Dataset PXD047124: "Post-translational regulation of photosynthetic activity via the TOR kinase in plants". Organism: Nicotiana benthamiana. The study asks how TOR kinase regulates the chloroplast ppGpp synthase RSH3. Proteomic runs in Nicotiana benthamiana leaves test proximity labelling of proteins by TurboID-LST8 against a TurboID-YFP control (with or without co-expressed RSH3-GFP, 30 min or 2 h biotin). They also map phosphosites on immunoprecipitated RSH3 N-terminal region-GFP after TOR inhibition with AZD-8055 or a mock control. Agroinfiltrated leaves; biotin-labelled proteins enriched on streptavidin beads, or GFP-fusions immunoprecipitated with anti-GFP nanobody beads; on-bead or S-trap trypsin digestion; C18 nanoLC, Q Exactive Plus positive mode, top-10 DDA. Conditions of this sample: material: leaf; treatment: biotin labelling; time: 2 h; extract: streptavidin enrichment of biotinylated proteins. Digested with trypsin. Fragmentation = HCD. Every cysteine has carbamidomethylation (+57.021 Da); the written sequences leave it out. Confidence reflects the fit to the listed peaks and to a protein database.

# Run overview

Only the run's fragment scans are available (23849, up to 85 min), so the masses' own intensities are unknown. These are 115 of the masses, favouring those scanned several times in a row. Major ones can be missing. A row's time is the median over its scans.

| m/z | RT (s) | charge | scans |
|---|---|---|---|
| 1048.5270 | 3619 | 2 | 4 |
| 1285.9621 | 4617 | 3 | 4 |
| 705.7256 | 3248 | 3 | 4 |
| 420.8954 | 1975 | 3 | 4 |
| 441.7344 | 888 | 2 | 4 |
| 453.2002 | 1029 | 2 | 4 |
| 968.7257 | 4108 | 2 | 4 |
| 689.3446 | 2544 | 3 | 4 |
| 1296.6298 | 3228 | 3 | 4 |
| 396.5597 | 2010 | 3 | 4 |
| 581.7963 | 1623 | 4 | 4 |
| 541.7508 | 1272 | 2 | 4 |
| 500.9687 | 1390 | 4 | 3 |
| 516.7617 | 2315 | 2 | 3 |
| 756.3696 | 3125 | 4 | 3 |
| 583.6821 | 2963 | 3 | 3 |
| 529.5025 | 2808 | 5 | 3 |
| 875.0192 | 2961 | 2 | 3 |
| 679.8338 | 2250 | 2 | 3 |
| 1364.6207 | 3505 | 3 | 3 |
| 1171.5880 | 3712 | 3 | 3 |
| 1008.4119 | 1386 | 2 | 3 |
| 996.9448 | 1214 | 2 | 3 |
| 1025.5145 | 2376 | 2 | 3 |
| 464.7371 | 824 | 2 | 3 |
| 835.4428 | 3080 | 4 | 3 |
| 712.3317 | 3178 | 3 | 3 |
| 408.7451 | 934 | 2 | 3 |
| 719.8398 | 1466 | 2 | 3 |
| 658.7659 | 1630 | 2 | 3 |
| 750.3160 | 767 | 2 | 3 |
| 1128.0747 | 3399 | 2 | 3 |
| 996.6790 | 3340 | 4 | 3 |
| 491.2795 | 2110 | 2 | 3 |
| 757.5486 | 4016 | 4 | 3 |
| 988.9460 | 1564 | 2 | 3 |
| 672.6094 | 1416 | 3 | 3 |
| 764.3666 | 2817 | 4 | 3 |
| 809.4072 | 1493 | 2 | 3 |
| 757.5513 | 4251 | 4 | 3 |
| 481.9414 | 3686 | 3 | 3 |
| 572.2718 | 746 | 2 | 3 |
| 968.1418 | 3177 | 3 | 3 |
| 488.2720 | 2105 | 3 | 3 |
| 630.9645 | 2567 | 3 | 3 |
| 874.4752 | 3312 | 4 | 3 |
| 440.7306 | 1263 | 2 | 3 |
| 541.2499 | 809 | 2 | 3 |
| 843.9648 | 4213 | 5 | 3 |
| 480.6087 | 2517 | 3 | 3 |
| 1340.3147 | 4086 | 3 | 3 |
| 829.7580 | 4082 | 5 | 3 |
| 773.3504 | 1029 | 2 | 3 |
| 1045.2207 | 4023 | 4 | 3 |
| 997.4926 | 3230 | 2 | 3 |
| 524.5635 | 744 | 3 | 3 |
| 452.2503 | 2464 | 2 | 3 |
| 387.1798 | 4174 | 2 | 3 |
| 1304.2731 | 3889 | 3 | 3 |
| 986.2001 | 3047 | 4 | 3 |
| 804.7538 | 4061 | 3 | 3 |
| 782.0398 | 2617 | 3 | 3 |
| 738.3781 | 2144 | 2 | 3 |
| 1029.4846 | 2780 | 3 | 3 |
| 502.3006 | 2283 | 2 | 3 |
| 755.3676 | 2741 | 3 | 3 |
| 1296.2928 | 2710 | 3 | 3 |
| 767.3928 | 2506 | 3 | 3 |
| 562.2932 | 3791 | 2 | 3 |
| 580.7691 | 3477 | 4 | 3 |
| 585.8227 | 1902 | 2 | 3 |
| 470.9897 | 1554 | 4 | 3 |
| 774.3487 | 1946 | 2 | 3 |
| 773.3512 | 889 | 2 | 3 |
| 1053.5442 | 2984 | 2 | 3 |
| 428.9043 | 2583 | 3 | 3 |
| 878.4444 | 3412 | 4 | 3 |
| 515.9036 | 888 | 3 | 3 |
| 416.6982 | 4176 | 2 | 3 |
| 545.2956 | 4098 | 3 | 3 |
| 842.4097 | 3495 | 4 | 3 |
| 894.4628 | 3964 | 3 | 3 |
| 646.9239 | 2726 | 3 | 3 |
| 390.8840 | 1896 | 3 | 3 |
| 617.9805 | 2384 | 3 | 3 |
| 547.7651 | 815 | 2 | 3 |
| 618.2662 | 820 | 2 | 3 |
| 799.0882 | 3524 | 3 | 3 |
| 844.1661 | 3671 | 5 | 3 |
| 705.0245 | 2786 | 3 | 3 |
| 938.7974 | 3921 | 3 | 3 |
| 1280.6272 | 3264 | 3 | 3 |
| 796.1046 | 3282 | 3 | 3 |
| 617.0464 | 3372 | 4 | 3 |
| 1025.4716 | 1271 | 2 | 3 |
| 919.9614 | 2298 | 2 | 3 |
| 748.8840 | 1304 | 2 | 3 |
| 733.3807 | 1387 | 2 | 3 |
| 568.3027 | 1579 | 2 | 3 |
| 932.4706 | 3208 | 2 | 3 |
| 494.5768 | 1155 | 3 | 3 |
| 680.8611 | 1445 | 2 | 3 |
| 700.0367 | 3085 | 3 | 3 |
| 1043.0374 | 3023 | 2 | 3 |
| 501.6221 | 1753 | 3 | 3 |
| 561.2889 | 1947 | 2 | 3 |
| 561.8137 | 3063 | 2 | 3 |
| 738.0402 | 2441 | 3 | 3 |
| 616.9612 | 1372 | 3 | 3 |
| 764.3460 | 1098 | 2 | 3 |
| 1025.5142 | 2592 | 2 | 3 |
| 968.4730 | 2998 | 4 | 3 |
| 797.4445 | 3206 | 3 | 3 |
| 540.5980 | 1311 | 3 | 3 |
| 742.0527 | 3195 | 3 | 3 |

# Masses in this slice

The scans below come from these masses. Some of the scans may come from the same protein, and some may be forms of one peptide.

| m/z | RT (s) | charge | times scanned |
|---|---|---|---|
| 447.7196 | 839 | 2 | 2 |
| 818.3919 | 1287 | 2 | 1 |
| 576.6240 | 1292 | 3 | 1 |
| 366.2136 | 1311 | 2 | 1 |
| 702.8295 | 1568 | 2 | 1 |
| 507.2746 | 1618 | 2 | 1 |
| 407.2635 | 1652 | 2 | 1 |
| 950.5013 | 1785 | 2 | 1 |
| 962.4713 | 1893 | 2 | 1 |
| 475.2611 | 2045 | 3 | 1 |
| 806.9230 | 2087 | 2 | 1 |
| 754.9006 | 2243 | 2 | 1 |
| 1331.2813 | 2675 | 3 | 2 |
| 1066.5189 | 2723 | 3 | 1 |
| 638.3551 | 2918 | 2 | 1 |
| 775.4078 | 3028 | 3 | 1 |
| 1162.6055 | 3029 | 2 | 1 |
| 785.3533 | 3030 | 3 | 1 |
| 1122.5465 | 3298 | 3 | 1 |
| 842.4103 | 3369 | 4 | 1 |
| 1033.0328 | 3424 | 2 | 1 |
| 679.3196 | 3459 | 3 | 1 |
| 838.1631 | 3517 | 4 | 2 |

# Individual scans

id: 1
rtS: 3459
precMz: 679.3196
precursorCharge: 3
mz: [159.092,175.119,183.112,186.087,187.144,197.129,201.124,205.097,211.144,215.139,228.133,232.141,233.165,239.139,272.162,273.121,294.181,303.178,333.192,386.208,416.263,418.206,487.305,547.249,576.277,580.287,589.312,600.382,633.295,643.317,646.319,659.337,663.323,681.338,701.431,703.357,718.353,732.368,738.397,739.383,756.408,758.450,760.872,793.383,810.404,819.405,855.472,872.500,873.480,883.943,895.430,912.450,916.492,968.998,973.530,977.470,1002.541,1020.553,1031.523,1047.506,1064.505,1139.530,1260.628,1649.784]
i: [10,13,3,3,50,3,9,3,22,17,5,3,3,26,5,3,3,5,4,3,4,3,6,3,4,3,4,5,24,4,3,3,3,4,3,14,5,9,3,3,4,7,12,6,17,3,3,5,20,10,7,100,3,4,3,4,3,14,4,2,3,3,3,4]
Candidate: unknown

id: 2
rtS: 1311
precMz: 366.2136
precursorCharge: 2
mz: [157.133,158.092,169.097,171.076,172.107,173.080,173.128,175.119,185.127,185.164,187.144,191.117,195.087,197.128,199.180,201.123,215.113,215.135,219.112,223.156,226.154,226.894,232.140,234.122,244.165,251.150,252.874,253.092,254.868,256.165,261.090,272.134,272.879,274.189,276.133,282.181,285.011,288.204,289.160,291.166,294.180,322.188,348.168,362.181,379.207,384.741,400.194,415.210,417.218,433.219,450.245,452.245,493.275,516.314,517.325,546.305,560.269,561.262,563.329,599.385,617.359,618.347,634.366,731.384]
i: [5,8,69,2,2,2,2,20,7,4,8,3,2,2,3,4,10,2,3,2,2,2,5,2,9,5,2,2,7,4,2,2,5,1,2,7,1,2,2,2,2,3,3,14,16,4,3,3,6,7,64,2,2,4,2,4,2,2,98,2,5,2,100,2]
Candidate: PAIAFGR, probability 0.99
Protein: RT-TIP (LOC104240606, A0A1U7Y4Q3, Nicotiana sylvestris)
Peak annotations: 157.13 [int. AI-CO] | 158.09 [y1-NH3] | 169.10 [b2] | 175.12 [y1] | 185.13 [int. AI] | 191.12 [int. AF-CO] | 215.11 [y2-NH3] | 219.11 [int. AF] | 232.14 [y2] | 256.17 [int. AIA] | 276.13 [int. AFG] | 282.18 [b3] | 362.18 [y3-NH3] | 379.21 [y3] | 433.22 [y4-NH3] | 450.25 [y4] | 546.31 [y5-NH3] | 563.33 [y5] | 634.37 [y6]

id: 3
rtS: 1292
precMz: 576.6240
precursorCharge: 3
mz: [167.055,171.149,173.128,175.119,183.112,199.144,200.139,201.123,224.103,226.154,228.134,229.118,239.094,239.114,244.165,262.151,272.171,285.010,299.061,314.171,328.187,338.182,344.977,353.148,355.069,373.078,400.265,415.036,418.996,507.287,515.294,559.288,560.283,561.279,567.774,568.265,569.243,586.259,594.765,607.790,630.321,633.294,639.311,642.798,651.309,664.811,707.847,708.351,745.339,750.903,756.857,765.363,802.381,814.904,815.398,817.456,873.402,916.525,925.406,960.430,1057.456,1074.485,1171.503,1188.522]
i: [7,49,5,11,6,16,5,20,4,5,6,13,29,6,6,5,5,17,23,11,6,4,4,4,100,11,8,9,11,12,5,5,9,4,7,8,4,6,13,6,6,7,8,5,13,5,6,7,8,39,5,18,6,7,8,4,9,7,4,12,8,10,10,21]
Candidate: VVDLINNSQDDDRPK, probability 0.99
Protein: Epimerase family protein SDR39U1 isoform X1 (LOC104226715, A0A1U7WEH5, Nicotiana sylvestris)
Peak annotations: 171.15 [a2] | 199.14 [b2] | 226.15 [y2-H2O] | 244.17 [y2] | 314.17 [b3] | 328.19 [int. VDL] | 400.27 [y3] | 515.29 [y4] | 586.26 [y10-NH3^2] | 594.77 [y10^2] | 630.32 [y5] | 642.80 [y11-NH3^2] | 651.31 [y11^2] | 707.85 [y12^2] | 708.35 [y12^2 isotope] | 745.34 [y6] | 756.86 [y13-NH3^2] | 765.36 [y13^2] | 814.90 [y14^2] | 873.40 [y7] | 960.43 [y8] | 1057.46 [y9-NH3] | 1074.49 [y9] | 1171.50 [y10-NH3] | 1188.52 [y10]

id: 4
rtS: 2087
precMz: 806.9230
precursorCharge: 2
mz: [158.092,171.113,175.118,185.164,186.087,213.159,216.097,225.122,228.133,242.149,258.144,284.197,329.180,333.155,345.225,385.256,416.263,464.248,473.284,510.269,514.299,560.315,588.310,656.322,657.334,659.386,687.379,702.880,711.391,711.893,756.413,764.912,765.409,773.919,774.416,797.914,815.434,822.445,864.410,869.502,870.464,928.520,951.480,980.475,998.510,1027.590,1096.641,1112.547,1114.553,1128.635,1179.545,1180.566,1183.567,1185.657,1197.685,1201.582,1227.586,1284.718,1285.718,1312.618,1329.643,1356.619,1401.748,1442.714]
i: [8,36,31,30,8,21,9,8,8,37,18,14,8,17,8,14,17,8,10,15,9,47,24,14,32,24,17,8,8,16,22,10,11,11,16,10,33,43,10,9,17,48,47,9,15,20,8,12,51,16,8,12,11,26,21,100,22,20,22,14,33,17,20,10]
Candidate: AVLQSYEYVSQGLR, probability 0.99
Protein: Ribulose bisphosphate carboxylase/oxygenase activase 1, chloroplastic (Q40460, Nicotiana tabacum) (or a close relative)
Peak annotations: 158.09 [y1-NH3] | 171.11 [b2] | 175.12 [y1] | 284.20 [b3] | 329.18 [int. LQS] | 345.23 [y3] | 473.28 [y4] | 560.32 [y5] | 656.32 [y11-H2O^2] | 659.39 [y6] | 797.91 [precursor-H2O^2] | 822.45 [y7] | 951.48 [y8] | 1114.55 [y9] | 1183.57 [y10-H2O] | 1201.58 [y10] | 1312.62 [y11-NH3] | 1329.64 [y11] | 1442.71 [y12]

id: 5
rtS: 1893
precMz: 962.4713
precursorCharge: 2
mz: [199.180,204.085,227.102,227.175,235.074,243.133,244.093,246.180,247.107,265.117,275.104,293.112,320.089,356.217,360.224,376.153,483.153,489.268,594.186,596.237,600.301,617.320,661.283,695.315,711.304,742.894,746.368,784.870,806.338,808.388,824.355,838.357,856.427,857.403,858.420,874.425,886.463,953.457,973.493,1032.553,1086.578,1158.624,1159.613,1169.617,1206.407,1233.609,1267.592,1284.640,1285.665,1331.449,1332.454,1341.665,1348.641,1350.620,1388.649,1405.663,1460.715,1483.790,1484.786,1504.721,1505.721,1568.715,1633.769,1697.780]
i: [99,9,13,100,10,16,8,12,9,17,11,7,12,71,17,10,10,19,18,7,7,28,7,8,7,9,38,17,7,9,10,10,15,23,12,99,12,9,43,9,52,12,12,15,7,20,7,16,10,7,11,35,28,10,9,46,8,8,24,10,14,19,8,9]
Candidate: LLEYGN(+0.98)M(+15.99)LVQEQENVK, probability 0.99
Protein: Ribulose bisphosphate carboxylase/oxygenase activase 1, chloroplastic (Q40460, Nicotiana tabacum) (or a close relative)
Peak annotations: 199.18 [a2] | 227.18 [b2] | 243.13 [int. LE] | 244.09 [int. EN] | 246.18 [y2] | 265.12 [int. EY-CO] | 275.10 [int. EY-H2O] | 293.11 [int. EY] | 320.09 [int. GN(+0.98)M(+15.99)] | 356.22 [b3] | 360.22 [y3] | 376.15 [int. N(+0.98)M(+15.99)L] | 483.15 [int. YGN(+0.98)M(+15.99)] | 489.27 [y4] | 600.30 [y5-NH3] | 617.32 [y5] | 746.37 [y6] | 784.87 [y13^2] | 838.36 [b7] | 856.43 [y7-H2O] | 857.40 [y7-NH3] | 874.43 [y7] | 953.46 [precursor-H2O^2] | 973.49 [y8] | 1086.58 [y9] | 1169.62 [y10-CH4SO] | 1233.61 [y10] | 1284.64 [y11-CH4SO] | 1341.67 [y12-CH4SO] | 1348.64 [y11] | 1388.65 [y12-NH3] | 1405.66 [y12] | 1504.72 [y13-CH4SO] | 1505.72 [y13-CH4SO isotope] | 1568.72 [y13] | 1633.77 [y14-CH4SO] | 1697.78 [y14]

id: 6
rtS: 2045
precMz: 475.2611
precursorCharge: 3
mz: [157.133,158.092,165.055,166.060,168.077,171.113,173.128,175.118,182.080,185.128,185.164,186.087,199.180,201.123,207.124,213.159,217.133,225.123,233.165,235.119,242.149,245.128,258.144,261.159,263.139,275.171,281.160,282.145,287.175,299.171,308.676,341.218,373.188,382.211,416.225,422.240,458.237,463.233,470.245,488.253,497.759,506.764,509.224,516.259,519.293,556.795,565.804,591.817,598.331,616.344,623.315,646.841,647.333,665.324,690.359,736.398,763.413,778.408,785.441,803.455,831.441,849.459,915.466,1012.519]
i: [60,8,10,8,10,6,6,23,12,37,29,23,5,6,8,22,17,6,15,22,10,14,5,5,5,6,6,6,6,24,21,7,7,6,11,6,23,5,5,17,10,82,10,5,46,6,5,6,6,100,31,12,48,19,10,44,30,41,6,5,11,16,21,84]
Candidate: IQGIPHLRPTEY, probability 0.99
Protein: Large ribosomal subunit protein eL34 (RPL34, P41098, Nicotiana tabacum)
Peak annotations: 182.08 [y1] | 225.12 [b2-NH3] | 242.15 [b2] | 281.16 [b3-H2O] | 282.15 [b3-NH3] | 299.17 [b3] | 458.24 [y7^2] | 497.76 [y8-H2O^2] | 506.76 [y8^2] | 509.22 [y4] | 591.82 [y10^2] | 646.84 [y11-H2O^2] | 647.33 [y11-NH3^2] | 665.32 [y5] | 778.41 [y6] | 915.47 [y7] | 1012.52 [y8]

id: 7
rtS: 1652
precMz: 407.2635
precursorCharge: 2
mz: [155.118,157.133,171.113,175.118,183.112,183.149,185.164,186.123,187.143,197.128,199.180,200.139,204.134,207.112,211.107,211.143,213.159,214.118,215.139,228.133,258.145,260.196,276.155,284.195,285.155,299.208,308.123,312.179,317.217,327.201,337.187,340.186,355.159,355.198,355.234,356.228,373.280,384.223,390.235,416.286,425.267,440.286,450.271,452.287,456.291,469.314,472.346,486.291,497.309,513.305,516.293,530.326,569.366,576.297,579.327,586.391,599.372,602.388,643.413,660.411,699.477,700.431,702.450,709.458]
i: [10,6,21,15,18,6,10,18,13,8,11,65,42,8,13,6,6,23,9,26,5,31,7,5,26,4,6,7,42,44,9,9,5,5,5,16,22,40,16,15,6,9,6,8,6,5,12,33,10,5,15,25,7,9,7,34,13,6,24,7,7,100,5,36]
Candidate: LGLNVIGK, probability 0.99
Protein: a variant or close relative of Acetyl-CoA acetyltransferase, cytosolic 1 (AACT1, Q5XMB8, Nicotiana tabacum)
Peak annotations: 171.11 [b2] | 186.12 [y2-H2O] | 204.13 [y2] | 284.20 [b3] | 285.16 [int. GLN] | 299.21 [y3-H2O] | 317.22 [y3] | 327.20 [int. LNV] | 384.22 [int. GLNV] | 416.29 [y4] | 440.29 [int. LNVI] | 469.31 [a5] | 497.31 [b5] | 513.31 [y5-NH3] | 530.33 [y5] | 643.41 [y6] | 700.43 [y7]

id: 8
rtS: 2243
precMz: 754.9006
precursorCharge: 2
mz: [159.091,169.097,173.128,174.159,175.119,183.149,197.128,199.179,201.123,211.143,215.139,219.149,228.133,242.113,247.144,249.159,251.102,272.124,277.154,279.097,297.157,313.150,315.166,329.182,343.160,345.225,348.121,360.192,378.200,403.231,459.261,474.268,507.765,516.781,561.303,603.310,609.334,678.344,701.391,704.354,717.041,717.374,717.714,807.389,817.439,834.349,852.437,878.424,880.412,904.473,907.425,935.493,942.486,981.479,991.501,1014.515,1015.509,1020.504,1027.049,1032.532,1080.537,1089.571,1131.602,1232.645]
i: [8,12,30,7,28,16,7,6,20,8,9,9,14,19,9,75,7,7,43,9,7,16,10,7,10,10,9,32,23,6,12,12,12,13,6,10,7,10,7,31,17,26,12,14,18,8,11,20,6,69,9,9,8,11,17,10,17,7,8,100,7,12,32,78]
Candidate: YITVQSLTEEGLR, probability 0.99
Protein: a variant or close relative of Histidinol dehydrogenase, chloroplastic (LOC104249467, A0A1U7YJD5, Nicotiana sylvestris)
Peak annotations: 173.13 [int. TV-CO] | 175.12 [y1] | 197.13 [int. IT-H2O] | 201.12 [int. TV] | 215.14 [int. IT] | 228.13 [int. VQ] | 249.16 [a2] | 277.15 [b2] | 297.16 [int. VQS-H2O] | 315.17 [int. VQS] | 329.18 [int. TVQ] | 345.23 [y3] | 360.19 [b3-H2O] | 378.20 [b3] | 459.26 [b4-H2O] | 474.27 [y4] | 507.77 [y9-H2O^2] | 603.31 [y5] | 704.35 [y6] | 817.44 [y7] | 904.47 [y8] | 1014.52 [y9-H2O] | 1015.51 [y9-NH3] | 1032.53 [y9] | 1131.60 [y10] | 1232.65 [y11]

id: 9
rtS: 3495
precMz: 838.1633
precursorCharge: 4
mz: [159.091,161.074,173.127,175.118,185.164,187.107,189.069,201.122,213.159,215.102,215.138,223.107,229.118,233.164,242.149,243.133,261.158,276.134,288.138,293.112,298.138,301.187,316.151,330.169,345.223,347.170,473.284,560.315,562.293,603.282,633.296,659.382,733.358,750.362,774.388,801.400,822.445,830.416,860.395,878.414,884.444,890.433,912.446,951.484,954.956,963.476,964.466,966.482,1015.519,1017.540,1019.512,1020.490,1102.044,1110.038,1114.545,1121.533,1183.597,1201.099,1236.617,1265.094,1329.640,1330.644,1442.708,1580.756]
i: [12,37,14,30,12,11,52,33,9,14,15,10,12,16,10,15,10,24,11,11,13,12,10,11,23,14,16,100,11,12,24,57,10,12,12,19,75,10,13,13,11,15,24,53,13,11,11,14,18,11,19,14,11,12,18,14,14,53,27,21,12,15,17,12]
Against scan 4, this peptide measures about 1736.79 Da heavier. The peaks in common include that scan's y4, y5, y6, y7, y8, y9, y11 and y12.
Candidate: GMVDSLFQAPTGTGTHHAVLQSYEYVSQGLR, probability 0.99
Protein: Ribulose bisphosphate carboxylase/oxygenase activase 1, chloroplastic (Q40460, Nicotiana tabacum) (or a close relative)
Peak annotations: 161.07 [a2] | 173.13 [int. SL-CO] | 175.12 [y1] | 185.16 [int. VL-CO] | 187.11 [int. VS] | 189.07 [b2] | 201.12 [int. SL] | 213.16 [int. VL] | 215.10 [int. VD] | 233.16 [int. LF-CO] | 242.15 [int. LQ] | 261.16 [int. LF] | 276.13 [int. FQ] | 288.14 [b3] | 293.11 [int. YE] | 298.14 [int. DSL-H2O] | 316.15 [int. DSL] | 345.22 [y3] | 347.17 [int. FQA] | 473.28 [y4] | 560.32 [y5] | 603.28 [b6] | 659.38 [y6] | 822.45 [y7] | 860.40 [b8-H2O] | 878.41 [b8] | 951.48 [y8] | 1102.04 [y20^2] | 1110.04 [b22-NH3^2] | 1114.55 [y9] | 1201.10 [y22^2] | 1236.62 [y23^2] | 1329.64 [y11] | 1330.64 [y11 isotope] | 1442.71 [y12]

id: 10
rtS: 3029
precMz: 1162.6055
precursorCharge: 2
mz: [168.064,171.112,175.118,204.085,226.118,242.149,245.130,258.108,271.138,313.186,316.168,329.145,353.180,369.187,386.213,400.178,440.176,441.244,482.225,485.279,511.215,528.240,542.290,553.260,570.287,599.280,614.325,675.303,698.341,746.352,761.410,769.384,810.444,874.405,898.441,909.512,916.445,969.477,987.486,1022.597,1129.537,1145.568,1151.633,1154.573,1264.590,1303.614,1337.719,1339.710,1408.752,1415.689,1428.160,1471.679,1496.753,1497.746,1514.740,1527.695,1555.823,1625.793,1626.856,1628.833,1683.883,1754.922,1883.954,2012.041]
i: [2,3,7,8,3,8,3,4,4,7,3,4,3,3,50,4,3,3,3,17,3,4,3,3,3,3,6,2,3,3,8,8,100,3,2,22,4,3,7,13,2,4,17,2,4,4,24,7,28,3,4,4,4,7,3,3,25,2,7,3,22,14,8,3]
Candidate: GIAAQEAGAFAWEIVPVEVPGGR, probability 0.99
Protein: Acetyl-CoA acetyltransferase, cytosolic 1 (AACT1, Q5XMB8, Nicotiana tabacum)
Peak annotations: 171.11 [b2] | 175.12 [y1] | 242.15 [b3] | 258.11 [int. QE] | 271.14 [int. AAQ] | 313.19 [b4] | 329.15 [int. AQE] | 369.19 [y4-NH3] | 386.21 [y4] | 400.18 [int. AAQE] | 441.24 [b5] | 485.28 [y5] | 542.29 [a6] | 553.26 [b6-NH3] | 570.29 [b6] | 614.33 [y6] | 698.34 [b8] | 769.38 [b9] | 810.44 [y8] | 898.44 [b10-H2O] | 909.51 [y9] | 916.45 [b10] | 969.48 [b11-H2O] | 987.49 [b11] | 1022.60 [y10] | 1151.63 [y11] | 1337.72 [y12] | 1408.75 [y13] | 1415.69 [b14] | 1496.75 [b15-H2O] | 1497.75 [b15-NH3] | 1514.74 [b15] | 1555.82 [y14] | 1626.86 [y15] | 1683.88 [y16] | 1754.92 [y17] | 1883.95 [y18]

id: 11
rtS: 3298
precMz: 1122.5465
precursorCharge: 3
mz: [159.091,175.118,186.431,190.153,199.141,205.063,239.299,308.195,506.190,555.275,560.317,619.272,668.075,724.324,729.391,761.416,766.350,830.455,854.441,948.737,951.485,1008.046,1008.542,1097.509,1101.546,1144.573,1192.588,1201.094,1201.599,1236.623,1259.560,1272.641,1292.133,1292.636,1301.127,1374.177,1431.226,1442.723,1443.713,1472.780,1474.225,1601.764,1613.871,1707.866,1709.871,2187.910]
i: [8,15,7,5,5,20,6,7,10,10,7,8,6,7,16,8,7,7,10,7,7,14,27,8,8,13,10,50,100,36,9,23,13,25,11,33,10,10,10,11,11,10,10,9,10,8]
Relative to scan 9, the neutral mass is about 15.99 Da heavier. Recurring here: that scan's y1, y5, y8, y12, y22^2 and y23^2. Moved by the same mass: that scan's b2 to 205.06, b6 to 619.27.
Candidate: GM(+15.99)VDSLFQAPTGTGTHHAVLQSYEYVSQGLR, probability 0.90
Protein: Ribulose bisphosphate carboxylase/oxygenase activase 1, chloroplastic (Q40460, Nicotiana tabacum) (or a close relative)
Peak annotations: 175.12 [y1] | 205.06 [b2] | 506.19 [b5] | 555.28 [b6-CH4SO] | 560.32 [y5] | 619.27 [b6] | 766.35 [b7] | 951.49 [y8] | 1097.51 [y9-NH3] | 1192.59 [y22-NH3^2] | 1201.09 [y22^2] | 1201.60 [y22^2 isotope] | 1236.62 [y23^2] | 1292.13 [y24-NH3^2] | 1292.64 [y24-NH3^2 isotope] | 1374.18 [y25^2] | 1442.72 [y12] | 1474.23 [y27^2]

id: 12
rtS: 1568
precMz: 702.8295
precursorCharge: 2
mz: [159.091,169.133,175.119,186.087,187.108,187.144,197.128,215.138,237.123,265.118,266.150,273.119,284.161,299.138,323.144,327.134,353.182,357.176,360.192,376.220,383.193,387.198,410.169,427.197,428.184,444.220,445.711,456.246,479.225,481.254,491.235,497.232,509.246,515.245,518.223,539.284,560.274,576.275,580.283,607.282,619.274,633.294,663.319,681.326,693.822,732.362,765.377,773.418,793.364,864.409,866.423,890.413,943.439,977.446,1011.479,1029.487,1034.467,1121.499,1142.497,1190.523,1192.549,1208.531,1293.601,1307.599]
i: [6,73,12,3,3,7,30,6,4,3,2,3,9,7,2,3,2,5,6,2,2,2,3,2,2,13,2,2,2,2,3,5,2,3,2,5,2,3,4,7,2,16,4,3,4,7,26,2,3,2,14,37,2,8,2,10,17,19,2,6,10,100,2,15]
Candidate: PVSSGSPWYGPDR, probability 0.99
Protein: Chlorophyll a-b binding protein 16, chloroplastic (CAB16, P27492, Nicotiana tabacum) (or a close relative)
Peak annotations: 159.09 [imm. W] | 169.13 [a2] | 175.12 [y1] | 187.11 [int. VS] | 197.13 [b2] | 266.15 [b3-H2O] | 273.12 [y2-NH3] | 284.16 [b3] | 353.18 [b4-H2O] | 387.20 [y3] | 427.20 [y4-NH3] | 444.22 [y4] | 445.71 [y7^2] | 497.23 [b6-H2O] | 515.25 [b6] | 607.28 [y5] | 693.82 [precursor-H2O^2] | 793.36 [y6] | 890.41 [y7] | 977.45 [y8] | 1034.47 [y9] | 1121.50 [y10] | 1190.52 [y11-H2O] | 1208.53 [y11] | 1307.60 [y12]

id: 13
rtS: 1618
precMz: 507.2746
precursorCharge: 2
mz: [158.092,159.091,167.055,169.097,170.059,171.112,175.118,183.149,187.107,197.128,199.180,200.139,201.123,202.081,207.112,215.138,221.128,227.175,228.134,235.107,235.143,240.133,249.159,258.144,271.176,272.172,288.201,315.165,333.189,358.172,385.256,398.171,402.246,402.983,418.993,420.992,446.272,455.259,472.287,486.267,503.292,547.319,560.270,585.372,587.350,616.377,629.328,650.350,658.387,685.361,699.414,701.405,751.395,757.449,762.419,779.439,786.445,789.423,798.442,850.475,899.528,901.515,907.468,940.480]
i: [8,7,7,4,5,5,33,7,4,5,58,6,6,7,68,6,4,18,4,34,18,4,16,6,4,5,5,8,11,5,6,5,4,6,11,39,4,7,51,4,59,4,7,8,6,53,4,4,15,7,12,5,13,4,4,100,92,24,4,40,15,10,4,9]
Candidate: YAYLTNIR, probability 0.99
Protein: 3'-N-debenzoyl-2'-deoxytaxol N-benzoyltransferase-like (LOC104238638, A0A1U7XP11, Nicotiana sylvestris)
Peak annotations: 158.09 [y1-NH3] | 175.12 [y1] | 197.13 [int. LT-H2O] | 200.14 [int. NI-CO] | 207.11 [a2] | 215.14 [int. LT] | 228.13 [int. NI] | 235.11 [b2] | 271.18 [y2-NH3] | 288.20 [y2] | 398.17 [b3] | 402.25 [y3] | 486.27 [y4-NH3] | 503.29 [y4] | 616.38 [y5] | 762.42 [y6-NH3] | 779.44 [y6] | 850.48 [y7]

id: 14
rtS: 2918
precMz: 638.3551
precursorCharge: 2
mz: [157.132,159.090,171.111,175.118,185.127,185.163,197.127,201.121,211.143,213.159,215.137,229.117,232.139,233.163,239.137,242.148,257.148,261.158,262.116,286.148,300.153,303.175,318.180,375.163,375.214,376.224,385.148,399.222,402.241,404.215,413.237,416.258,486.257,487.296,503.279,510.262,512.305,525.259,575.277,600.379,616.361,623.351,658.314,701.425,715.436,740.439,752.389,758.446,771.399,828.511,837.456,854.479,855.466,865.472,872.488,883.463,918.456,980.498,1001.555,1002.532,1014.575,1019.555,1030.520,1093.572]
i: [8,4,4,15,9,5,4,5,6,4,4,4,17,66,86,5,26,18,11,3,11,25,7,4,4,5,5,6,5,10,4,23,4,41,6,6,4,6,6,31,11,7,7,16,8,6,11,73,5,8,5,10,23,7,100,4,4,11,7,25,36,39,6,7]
Candidate: DAIVLGYQLQR, probability 0.65
Protein: L-arabinokinase-like (LOC104236499, A0A1U7XGD8, Nicotiana sylvestris), if the peptide is right
Peak annotations: 175.12 [y1] | 286.15 [y2-NH3] | 300.15 [b3] | 303.18 [y2] | 399.22 [b4] | 416.26 [y3] | 512.31 [b5]

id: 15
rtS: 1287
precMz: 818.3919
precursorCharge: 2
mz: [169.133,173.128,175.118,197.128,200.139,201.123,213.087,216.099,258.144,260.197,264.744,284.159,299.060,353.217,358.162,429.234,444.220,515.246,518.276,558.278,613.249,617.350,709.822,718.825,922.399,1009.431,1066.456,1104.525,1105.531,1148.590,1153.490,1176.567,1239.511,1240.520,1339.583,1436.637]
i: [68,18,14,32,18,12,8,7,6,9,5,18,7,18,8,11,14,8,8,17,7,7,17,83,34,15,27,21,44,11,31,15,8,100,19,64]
Candidate: AKPVSSGSPW(+31.99)YGPDR, probability 0.85
Protein: Chlorophyll a-b binding protein 16, chloroplastic (CAB16, P27492, Nicotiana tabacum) (or a close relative)
Peak annotations: 169.13 [int. PV-CO] | 175.12 [y1] | 197.13 [int. PV] | 200.14 [b2] | 213.09 [int. PD] | 284.16 [int. PVS] | 444.22 [y4] | 515.25 [b10^2] | 709.82 [y13-H2O^2] | 718.83 [y13^2] | 922.40 [y7] | 1009.43 [y8] | 1066.46 [y9] | 1153.49 [y10] | 1240.52 [y11] | 1339.58 [y12] | 1436.64 [y13]

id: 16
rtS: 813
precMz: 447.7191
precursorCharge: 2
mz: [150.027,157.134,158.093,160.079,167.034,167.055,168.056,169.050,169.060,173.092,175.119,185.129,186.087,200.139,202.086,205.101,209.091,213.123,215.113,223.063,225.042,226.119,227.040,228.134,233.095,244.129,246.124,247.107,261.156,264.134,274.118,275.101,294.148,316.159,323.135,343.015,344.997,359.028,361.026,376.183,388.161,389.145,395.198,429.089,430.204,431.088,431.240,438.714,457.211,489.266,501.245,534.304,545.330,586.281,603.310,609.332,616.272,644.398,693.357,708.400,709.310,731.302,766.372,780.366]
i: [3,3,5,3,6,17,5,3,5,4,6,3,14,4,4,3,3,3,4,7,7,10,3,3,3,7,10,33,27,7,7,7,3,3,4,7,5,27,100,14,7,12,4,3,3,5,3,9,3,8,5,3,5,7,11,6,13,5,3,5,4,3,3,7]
Candidate: QYNLDNK, probability 0.99
Protein: Ribulose bisphosphate carboxylase/oxygenase activase 1, chloroplastic (Q40460, Nicotiana tabacum)
Peak annotations: 244.13 [y2-NH3] | 261.16 [y2] | 264.13 [a2] | 274.12 [b2-H2O] | 275.10 [b2-NH3] | 376.18 [y3] | 388.16 [b3-H2O] | 389.15 [b3-NH3] | 438.71 [precursor-H2O^2] | 489.27 [y4] | 501.25 [b4-H2O] | 586.28 [y5-NH3] | 603.31 [y5] | 616.27 [b5-H2O] | 731.30 [b6-NH3] | 766.37 [y6]

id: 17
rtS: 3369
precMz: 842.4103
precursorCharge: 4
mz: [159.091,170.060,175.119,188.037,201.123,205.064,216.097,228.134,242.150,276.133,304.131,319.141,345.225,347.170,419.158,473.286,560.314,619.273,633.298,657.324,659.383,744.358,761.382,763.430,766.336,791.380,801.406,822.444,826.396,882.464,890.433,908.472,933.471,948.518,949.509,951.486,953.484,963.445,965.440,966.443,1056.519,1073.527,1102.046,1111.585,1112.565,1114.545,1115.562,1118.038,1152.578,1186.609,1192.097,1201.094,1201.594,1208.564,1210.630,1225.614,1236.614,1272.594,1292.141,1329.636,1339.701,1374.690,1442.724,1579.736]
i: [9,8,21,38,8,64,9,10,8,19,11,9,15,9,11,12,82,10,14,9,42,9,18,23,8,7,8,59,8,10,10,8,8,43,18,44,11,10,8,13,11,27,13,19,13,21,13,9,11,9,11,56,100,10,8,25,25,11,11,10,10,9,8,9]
Candidate: GM(+15.99)VDSLFQAPTGTGTHHAVLQSYEYVSQGLR via the M+1 peak, probability 0.90
Protein: Ribulose bisphosphate carboxylase/oxygenase activase 1, chloroplastic (Q40460, Nicotiana tabacum) (or a close relative)
Peak annotations: 175.12 [y1] | 201.12 [int. SL] | 205.06 [b2] | 216.10 [int. QS] | 242.15 [int. LQ] | 276.13 [a3] | 304.13 [b3] | 345.23 [y3] | 347.17 [int. FQA] | 419.16 [b4] | 473.29 [y4] | 560.31 [y5] | 619.27 [b6] | 659.38 [y6] | 766.34 [b7] | 822.44 [y7] | 933.47 [y8-H2O] | 951.49 [y8] | 965.44 [b9] | 966.44 [b9 isotope] | 1073.53 [y19^2] | 1102.05 [y20^2] | 1114.55 [y9] | 1152.58 [y21^2] | 1192.10 [y22-H2O^2] | 1201.09 [y22^2] | 1201.59 [y10] | 1236.61 [y23^2] | 1272.59 [b24^2] | 1292.14 [y24-NH3^2] | 1329.64 [y11] | 1442.72 [y12]

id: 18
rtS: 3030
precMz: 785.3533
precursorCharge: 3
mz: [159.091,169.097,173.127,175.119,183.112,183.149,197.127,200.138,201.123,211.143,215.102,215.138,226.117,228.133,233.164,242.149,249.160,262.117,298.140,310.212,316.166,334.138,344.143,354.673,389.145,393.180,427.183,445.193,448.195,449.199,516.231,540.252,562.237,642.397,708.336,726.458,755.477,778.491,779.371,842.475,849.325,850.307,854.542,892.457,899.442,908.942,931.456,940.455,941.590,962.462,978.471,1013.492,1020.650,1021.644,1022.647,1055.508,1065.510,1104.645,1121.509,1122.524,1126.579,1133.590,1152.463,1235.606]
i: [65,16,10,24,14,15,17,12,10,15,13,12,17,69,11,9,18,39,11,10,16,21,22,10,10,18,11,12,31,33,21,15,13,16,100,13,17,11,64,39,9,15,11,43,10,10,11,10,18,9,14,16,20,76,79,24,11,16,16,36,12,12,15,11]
Candidate: QYNMDNTLDGFYIAPAFMDK, probability 0.90
Protein: a variant or close relative of Ribulose bisphosphate carboxylase/oxygenase activase 1, chloroplastic (Q40460, Nicotiana tabacum)
Peak annotations: 262.12 [y4-NH3^2] | 316.17 [int. PAF] | 354.67 [y6^2] | 389.15 [b3-NH3] | 393.18 [y3] | 540.25 [y4] | 708.34 [y6] | 779.37 [y7] | 849.33 [b7-H2O] | 850.31 [b7-NH3] | 892.46 [y8] | 1055.51 [y9] | 1152.46 [b10]

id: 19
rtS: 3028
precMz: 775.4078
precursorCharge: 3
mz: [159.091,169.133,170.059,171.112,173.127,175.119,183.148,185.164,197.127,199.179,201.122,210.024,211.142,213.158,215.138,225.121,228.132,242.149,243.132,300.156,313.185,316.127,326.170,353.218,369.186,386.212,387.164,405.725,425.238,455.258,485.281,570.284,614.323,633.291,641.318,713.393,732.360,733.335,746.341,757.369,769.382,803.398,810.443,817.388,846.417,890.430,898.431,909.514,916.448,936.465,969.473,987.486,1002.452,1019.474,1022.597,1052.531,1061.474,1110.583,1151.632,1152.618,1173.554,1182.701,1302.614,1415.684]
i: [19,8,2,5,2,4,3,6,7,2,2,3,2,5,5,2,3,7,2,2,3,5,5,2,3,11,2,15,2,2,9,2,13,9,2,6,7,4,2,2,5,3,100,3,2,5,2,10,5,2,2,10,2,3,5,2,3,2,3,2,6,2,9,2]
The same neutral mass as scan 10, in a different charge state and at about the same time. The peaks in common include that scan's y1, y4, y5, y6, y8, y9, y10 and y11.
Candidate: GIAAQEAGAFAWEIVPVEVPGGR, probability 0.99
Protein: Acetyl-CoA acetyltransferase, cytosolic 1 (AACT1, Q5XMB8, Nicotiana tabacum)
Peak annotations: 159.09 [imm. W] | 169.13 [int. VP-CO] | 171.11 [b2] | 175.12 [y1] | 185.16 [int. IV-CO] | 197.13 [int. VP] | 213.16 [int. IV] | 215.14 [int. EI-CO] | 225.12 [int. EI-H2O] | 242.15 [b3] | 243.13 [int. EI] | 313.19 [b4] | 316.13 [int. WE] | 326.17 [int. PVE] | 369.19 [y4-NH3] | 386.21 [y4] | 387.16 [int. AWE] | 405.73 [y8^2] | 425.24 [int. VPVE] | 455.26 [y9^2] | 485.28 [y5] | 570.28 [b6] | 614.32 [y6] | 641.32 [b7] | 713.39 [y7] | 769.38 [b9] | 810.44 [y8] | 898.43 [b10-H2O] | 909.51 [y9] | 916.45 [b10] | 969.47 [b11-H2O] | 987.49 [b11] | 1022.60 [y10] | 1151.63 [y11] | 1173.55 [b12] | 1302.61 [b13] | 1415.68 [b14]

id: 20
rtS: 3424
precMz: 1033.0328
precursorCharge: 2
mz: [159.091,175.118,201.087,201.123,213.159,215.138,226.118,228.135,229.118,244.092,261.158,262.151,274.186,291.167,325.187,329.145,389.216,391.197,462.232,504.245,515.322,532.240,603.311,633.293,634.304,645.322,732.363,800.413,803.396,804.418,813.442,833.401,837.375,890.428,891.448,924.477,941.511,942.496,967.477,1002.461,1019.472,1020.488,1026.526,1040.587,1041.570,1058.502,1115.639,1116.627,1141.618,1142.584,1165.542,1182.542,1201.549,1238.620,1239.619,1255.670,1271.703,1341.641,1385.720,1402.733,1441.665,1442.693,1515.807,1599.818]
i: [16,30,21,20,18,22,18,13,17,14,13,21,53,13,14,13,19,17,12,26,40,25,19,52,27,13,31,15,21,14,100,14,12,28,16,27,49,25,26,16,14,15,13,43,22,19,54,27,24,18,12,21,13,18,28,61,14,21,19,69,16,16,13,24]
Candidate: IDFSSIFNTVQPIVDDVR, probability 0.99
Protein: Histidinol dehydrogenase, chloroplastic (LOC104249467, A0A1U7YJD5, Nicotiana sylvestris)
Peak annotations: 175.12 [y1] | 201.12 [a2] | 213.16 [int. IV] | 226.12 [int. QP] | 228.14 [int. VQ] | 229.12 [b2] | 261.16 [int. IF] | 274.19 [y2] | 325.19 [int. VQP] | 389.22 [y3] | 462.23 [int. SIFN] | 504.25 [y4] | 532.24 [b5-H2O] | 603.31 [y5] | 645.32 [b6-H2O] | 813.44 [y7] | 924.48 [y8-NH3] | 941.51 [y8] | 967.48 [y17-H2O^2] | 1040.59 [y9] | 1141.62 [y10] | 1238.62 [y11-NH3] | 1255.67 [y11] | 1385.72 [y12-NH3] | 1402.73 [y12] | 1515.81 [y13]

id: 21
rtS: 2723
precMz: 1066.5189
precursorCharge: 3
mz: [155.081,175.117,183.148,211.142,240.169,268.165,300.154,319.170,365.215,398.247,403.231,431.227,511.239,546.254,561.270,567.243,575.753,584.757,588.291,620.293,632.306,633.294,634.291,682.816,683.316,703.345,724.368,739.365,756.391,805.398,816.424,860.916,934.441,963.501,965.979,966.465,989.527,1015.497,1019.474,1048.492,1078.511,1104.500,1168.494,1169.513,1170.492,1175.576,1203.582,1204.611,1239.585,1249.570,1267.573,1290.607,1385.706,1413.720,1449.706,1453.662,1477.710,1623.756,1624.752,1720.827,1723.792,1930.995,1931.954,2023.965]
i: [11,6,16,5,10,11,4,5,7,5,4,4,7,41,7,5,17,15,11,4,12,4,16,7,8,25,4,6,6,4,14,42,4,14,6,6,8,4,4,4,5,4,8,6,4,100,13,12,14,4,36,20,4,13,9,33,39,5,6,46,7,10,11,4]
Candidate: QLRPYM(+15.99)ESM(+15.99)VPLPGIYDPDFIAANQGSR, probability 0.99
Protein: Inositol-3-phosphate synthase (Q9LW96, Nicotiana tabacum)
Peak annotations: 155.08 [int. PG] | 175.12 [y1] | 183.15 [int. PL-CO] | 211.14 [int. PL] | 268.17 [int. LPG] | 319.17 [y3] | 365.22 [int. PLPG] | 398.25 [b3] | 403.23 [int. FIAA] | 431.23 [int. PGIY] | 511.24 [b8^2] | 546.25 [int. PGIYD] | 561.27 [y5] | 575.75 [b9-H2O^2] | 584.76 [b9^2] | 588.29 [y11^2] | 632.31 [y6] | 634.29 [b10^2] | 682.82 [b11^2] | 683.32 [b11^2 isotope] | 703.35 [y7] | 739.37 [b12^2] | 805.40 [b6] | 816.42 [y8] | 860.92 [y16^2] | 934.44 [b7] | 963.50 [y9] | 965.98 [y18^2] | 1078.51 [y10] | 1168.49 [b9] | 1175.58 [y11] | 1203.58 [b10-CH4SO] | 1239.59 [b21-NH3^2] | 1249.57 [b10-H2O] | 1267.57 [b10] | 1290.61 [y12] | 1413.72 [b12-CH4SO] | 1449.71 [a12] | 1453.66 [y13] | 1477.71 [b12] | 1623.76 [y15] | 1624.75 [y15 isotope] | 1720.83 [y16]

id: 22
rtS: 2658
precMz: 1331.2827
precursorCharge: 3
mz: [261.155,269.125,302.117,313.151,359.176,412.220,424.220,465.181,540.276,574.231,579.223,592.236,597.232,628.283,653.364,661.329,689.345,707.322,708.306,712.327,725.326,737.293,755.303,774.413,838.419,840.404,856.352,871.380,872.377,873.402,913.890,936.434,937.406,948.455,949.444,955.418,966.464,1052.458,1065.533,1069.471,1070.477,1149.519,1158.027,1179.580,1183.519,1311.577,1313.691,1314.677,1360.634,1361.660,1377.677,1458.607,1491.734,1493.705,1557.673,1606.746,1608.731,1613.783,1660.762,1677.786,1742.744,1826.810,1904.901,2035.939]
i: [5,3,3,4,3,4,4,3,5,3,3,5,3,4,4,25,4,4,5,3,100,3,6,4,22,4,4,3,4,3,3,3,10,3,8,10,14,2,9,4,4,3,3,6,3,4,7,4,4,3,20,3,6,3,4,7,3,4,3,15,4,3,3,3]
Candidate: MGGTTQYTVNNQM(+31.99)VNATLMNIADNPTNVQLPGM(+15.99)YNK, probability 0.20 / M(+31.99)GGTTQYTVNNQMVNATLMNIADNPTNVQLPGM(+15.99)YNK, probability 0.10
Localization is not certain.
Protein: Ribulose bisphosphate carboxylase/oxygenase activase 1, chloroplastic (Q40460, Nicotiana tabacum) (or a close relative), if the peptide is right
Peak annotations (first sequence): 261.16 [y2] | 302.12 [int. PGM(+15.99)] | 313.15 [int. NPT] | 359.18 [int. LMN] | 412.22 [int. PTNV] | 424.22 [y3] | 465.18 [int. PGM(+15.99)Y] | 540.28 [int. PTNVQ] | 579.22 [int. PGM(+15.99)YN] | 628.28 [y5] | 653.36 [int. PTNVQL] | 661.33 [y6-CH4SO] | 689.35 [y12^2] | 708.31 [y6-NH3] | 725.33 [y6] | 774.41 [y7-CH4SO] | 838.42 [y7] | 949.44 [y8-NH3] | 966.46 [y8] | 1065.53 [y9] | 1149.52 [b11-H2O] | 1179.58 [y10] | 1360.63 [y12-NH3] | 1377.68 [y12] | 1458.61 [b13] | 1491.73 [y13] | 1557.67 [b14] | 1606.75 [y14] | 1613.78 [y15-CH4SO] | 1660.76 [y15-NH3] | 1677.79 [y15] | 1742.74 [b16] | 1904.90 [y17] | 2035.94 [y18]

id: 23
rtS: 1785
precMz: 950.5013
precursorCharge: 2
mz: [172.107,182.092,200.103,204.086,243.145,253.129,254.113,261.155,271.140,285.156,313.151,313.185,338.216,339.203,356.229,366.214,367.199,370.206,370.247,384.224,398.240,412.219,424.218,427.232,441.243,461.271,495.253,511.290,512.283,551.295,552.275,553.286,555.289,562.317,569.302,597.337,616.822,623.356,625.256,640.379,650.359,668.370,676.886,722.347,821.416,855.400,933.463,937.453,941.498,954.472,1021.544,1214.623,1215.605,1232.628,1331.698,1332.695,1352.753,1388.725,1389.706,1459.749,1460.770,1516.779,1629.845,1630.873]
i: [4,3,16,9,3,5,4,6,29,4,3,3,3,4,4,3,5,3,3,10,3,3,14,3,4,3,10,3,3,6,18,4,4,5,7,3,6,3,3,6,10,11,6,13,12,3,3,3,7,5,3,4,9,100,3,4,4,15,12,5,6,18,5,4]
Candidate: QAALGAGIP(+15.99)NTVVCTAVNK, probability 0.35
Protein: Acetyl-CoA acetyltransferase, cytosolic 1 (AACT1, Q5XMB8, Nicotiana tabacum), if the peptide is right
Peak annotations: 172.11 [a2] | 182.09 [b2-H2O] | 200.10 [b2] | 243.15 [a3] | 253.13 [b3-H2O] | 254.11 [b3-NH3] | 261.16 [y2] | 271.14 [b3] | 285.16 [int. AVN] | 313.19 [int. AALG] | 356.23 [a4] | 366.21 [b4-H2O] | 367.20 [b4-NH3] | 384.22 [b4] | 424.22 [b5-NH3] | 441.24 [b5] | 495.25 [b6-NH3] | 512.28 [b6] | 551.30 [b7-H2O] | 552.28 [b7-NH3] | 553.29 [y10^2] | 569.30 [b7] | 941.50 [precursor-H2O^2] | 1331.70 [y12] | 1332.70 [y12 isotope] | 1388.73 [y13] | 1459.75 [y14] | 1516.78 [y15] | 1629.85 [y16]

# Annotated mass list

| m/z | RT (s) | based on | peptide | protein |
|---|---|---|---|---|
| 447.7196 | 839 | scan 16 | QYNLDNK | Ribulose bisphosphate carboxylase/oxygenase activase 1, chloroplastic (Q40460) |
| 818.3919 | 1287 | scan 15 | AKPVSSGSPW(+31.99)YGPDR | CAB16 (or a close relative) |
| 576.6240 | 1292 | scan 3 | VVDLINNSQDDDRPK | Epimerase family protein SDR39U1 isoform X1 (A0A1U7WEH5) |
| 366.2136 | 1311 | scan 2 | PAIAFGR | RT-TIP (A0A1U7Y4Q3) |
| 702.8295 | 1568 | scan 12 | PVSSGSPWYGPDR | CAB16 (or a close relative) |
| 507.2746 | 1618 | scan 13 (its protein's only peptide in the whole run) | YAYLTNIR | 3'-N-debenzoyl-2'-deoxytaxol N-benzoyltransferase-like (A0A1U7XP11) (rests on one peptide) |
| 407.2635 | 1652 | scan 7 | LGLNVIGK | a variant or close relative of AACT1 |
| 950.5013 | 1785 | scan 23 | QAALGAGIP(+15.99)NTVVCTAVNK (only a guess) | AACT1, if the peptide is right |
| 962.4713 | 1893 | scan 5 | LLEYGN(+0.98)M(+15.99)LVQEQENVK | Ribulose bisphosphate carboxylase/oxygenase activase 1, chloroplastic (Q40460) (or a close relative) |
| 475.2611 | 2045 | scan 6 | IQGIPHLRPTEY | RPL34 |
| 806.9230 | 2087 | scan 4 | AVLQSYEYVSQGLR | Ribulose bisphosphate carboxylase/oxygenase activase 1, chloroplastic (Q40460) (or a close relative) |
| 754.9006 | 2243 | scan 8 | YITVQSLTEEGLR | a variant or close relative of Histidinol dehydrogenase, chloroplastic (A0A1U7YJD5) |
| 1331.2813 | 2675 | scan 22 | MGGTTQYTVNNQM(+31.99)VNATLMNIADNPTNVQLPGM(+15.99)YNK (only a guess) | Ribulose bisphosphate carboxylase/oxygenase activase 1, chloroplastic (Q40460) (or a close relative), if the peptide is right |
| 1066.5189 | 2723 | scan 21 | QLRPYM(+15.99)ESM(+15.99)VPLPGIYDPDFIAANQGSR | Inositol-3-phosphate synthase (Q9LW96) |
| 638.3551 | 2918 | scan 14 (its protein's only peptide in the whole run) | DAIVLGYQLQR (uncertain) | L-arabinokinase-like (A0A1U7XGD8), if the peptide is right (rests on one peptide) |
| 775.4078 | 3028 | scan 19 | GIAAQEAGAFAWEIVPVEVPGGR | AACT1 |
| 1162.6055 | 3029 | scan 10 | GIAAQEAGAFAWEIVPVEVPGGR | AACT1 |
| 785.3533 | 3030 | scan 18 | QYNMDNTLDGFYIAPAFMDK | a variant or close relative of Ribulose bisphosphate carboxylase/oxygenase activase 1, chloroplastic (Q40460) |
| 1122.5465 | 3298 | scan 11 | GM(+15.99)VDSLFQAPTGTGTHHAVLQSYEYVSQGLR | Ribulose bisphosphate carboxylase/oxygenase activase 1, chloroplastic (Q40460) (or a close relative) |
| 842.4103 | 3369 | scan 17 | GM(+15.99)VDSLFQAPTGTGTHHAVLQSYEYVSQGLR via the M+1 peak | Ribulose bisphosphate carboxylase/oxygenase activase 1, chloroplastic (Q40460) (or a close relative) |
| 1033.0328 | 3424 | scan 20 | IDFSSIFNTVQPIVDDVR | Histidinol dehydrogenase, chloroplastic (A0A1U7YJD5) |
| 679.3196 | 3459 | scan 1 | unknown | - |
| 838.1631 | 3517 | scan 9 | GMVDSLFQAPTGTGTHHAVLQSYEYVSQGLR | Ribulose bisphosphate carboxylase/oxygenase activase 1, chloroplastic (Q40460) (or a close relative) |

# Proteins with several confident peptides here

- Scans 4, 5, 9, 11, 16, 17 and 18: 5 peptides of Ribulose bisphosphate carboxylase/oxygenase activase 1, chloroplastic (Q40460, Nicotiana tabacum) or of its close relatives. Scan 22 may belong here too.
- Scans 7, 10 and 19: 2 peptides of Acetyl-CoA acetyltransferase, cytosolic 1 (AACT1, Q5XMB8, Nicotiana tabacum) or of its close relatives. Scan 23 may belong here too.
- Scans 8 and 20: 2 peptides of Histidinol dehydrogenase, chloroplastic (LOC104249467, A0A1U7YJD5, Nicotiana sylvestris) or of its close relatives.
- Scans 12 and 15: 2 peptides of Chlorophyll a-b binding protein 16, chloroplastic (CAB16, P27492, Nicotiana tabacum). These scans cover residues 41-55 of its 266 residues. Each could also come from a close relative.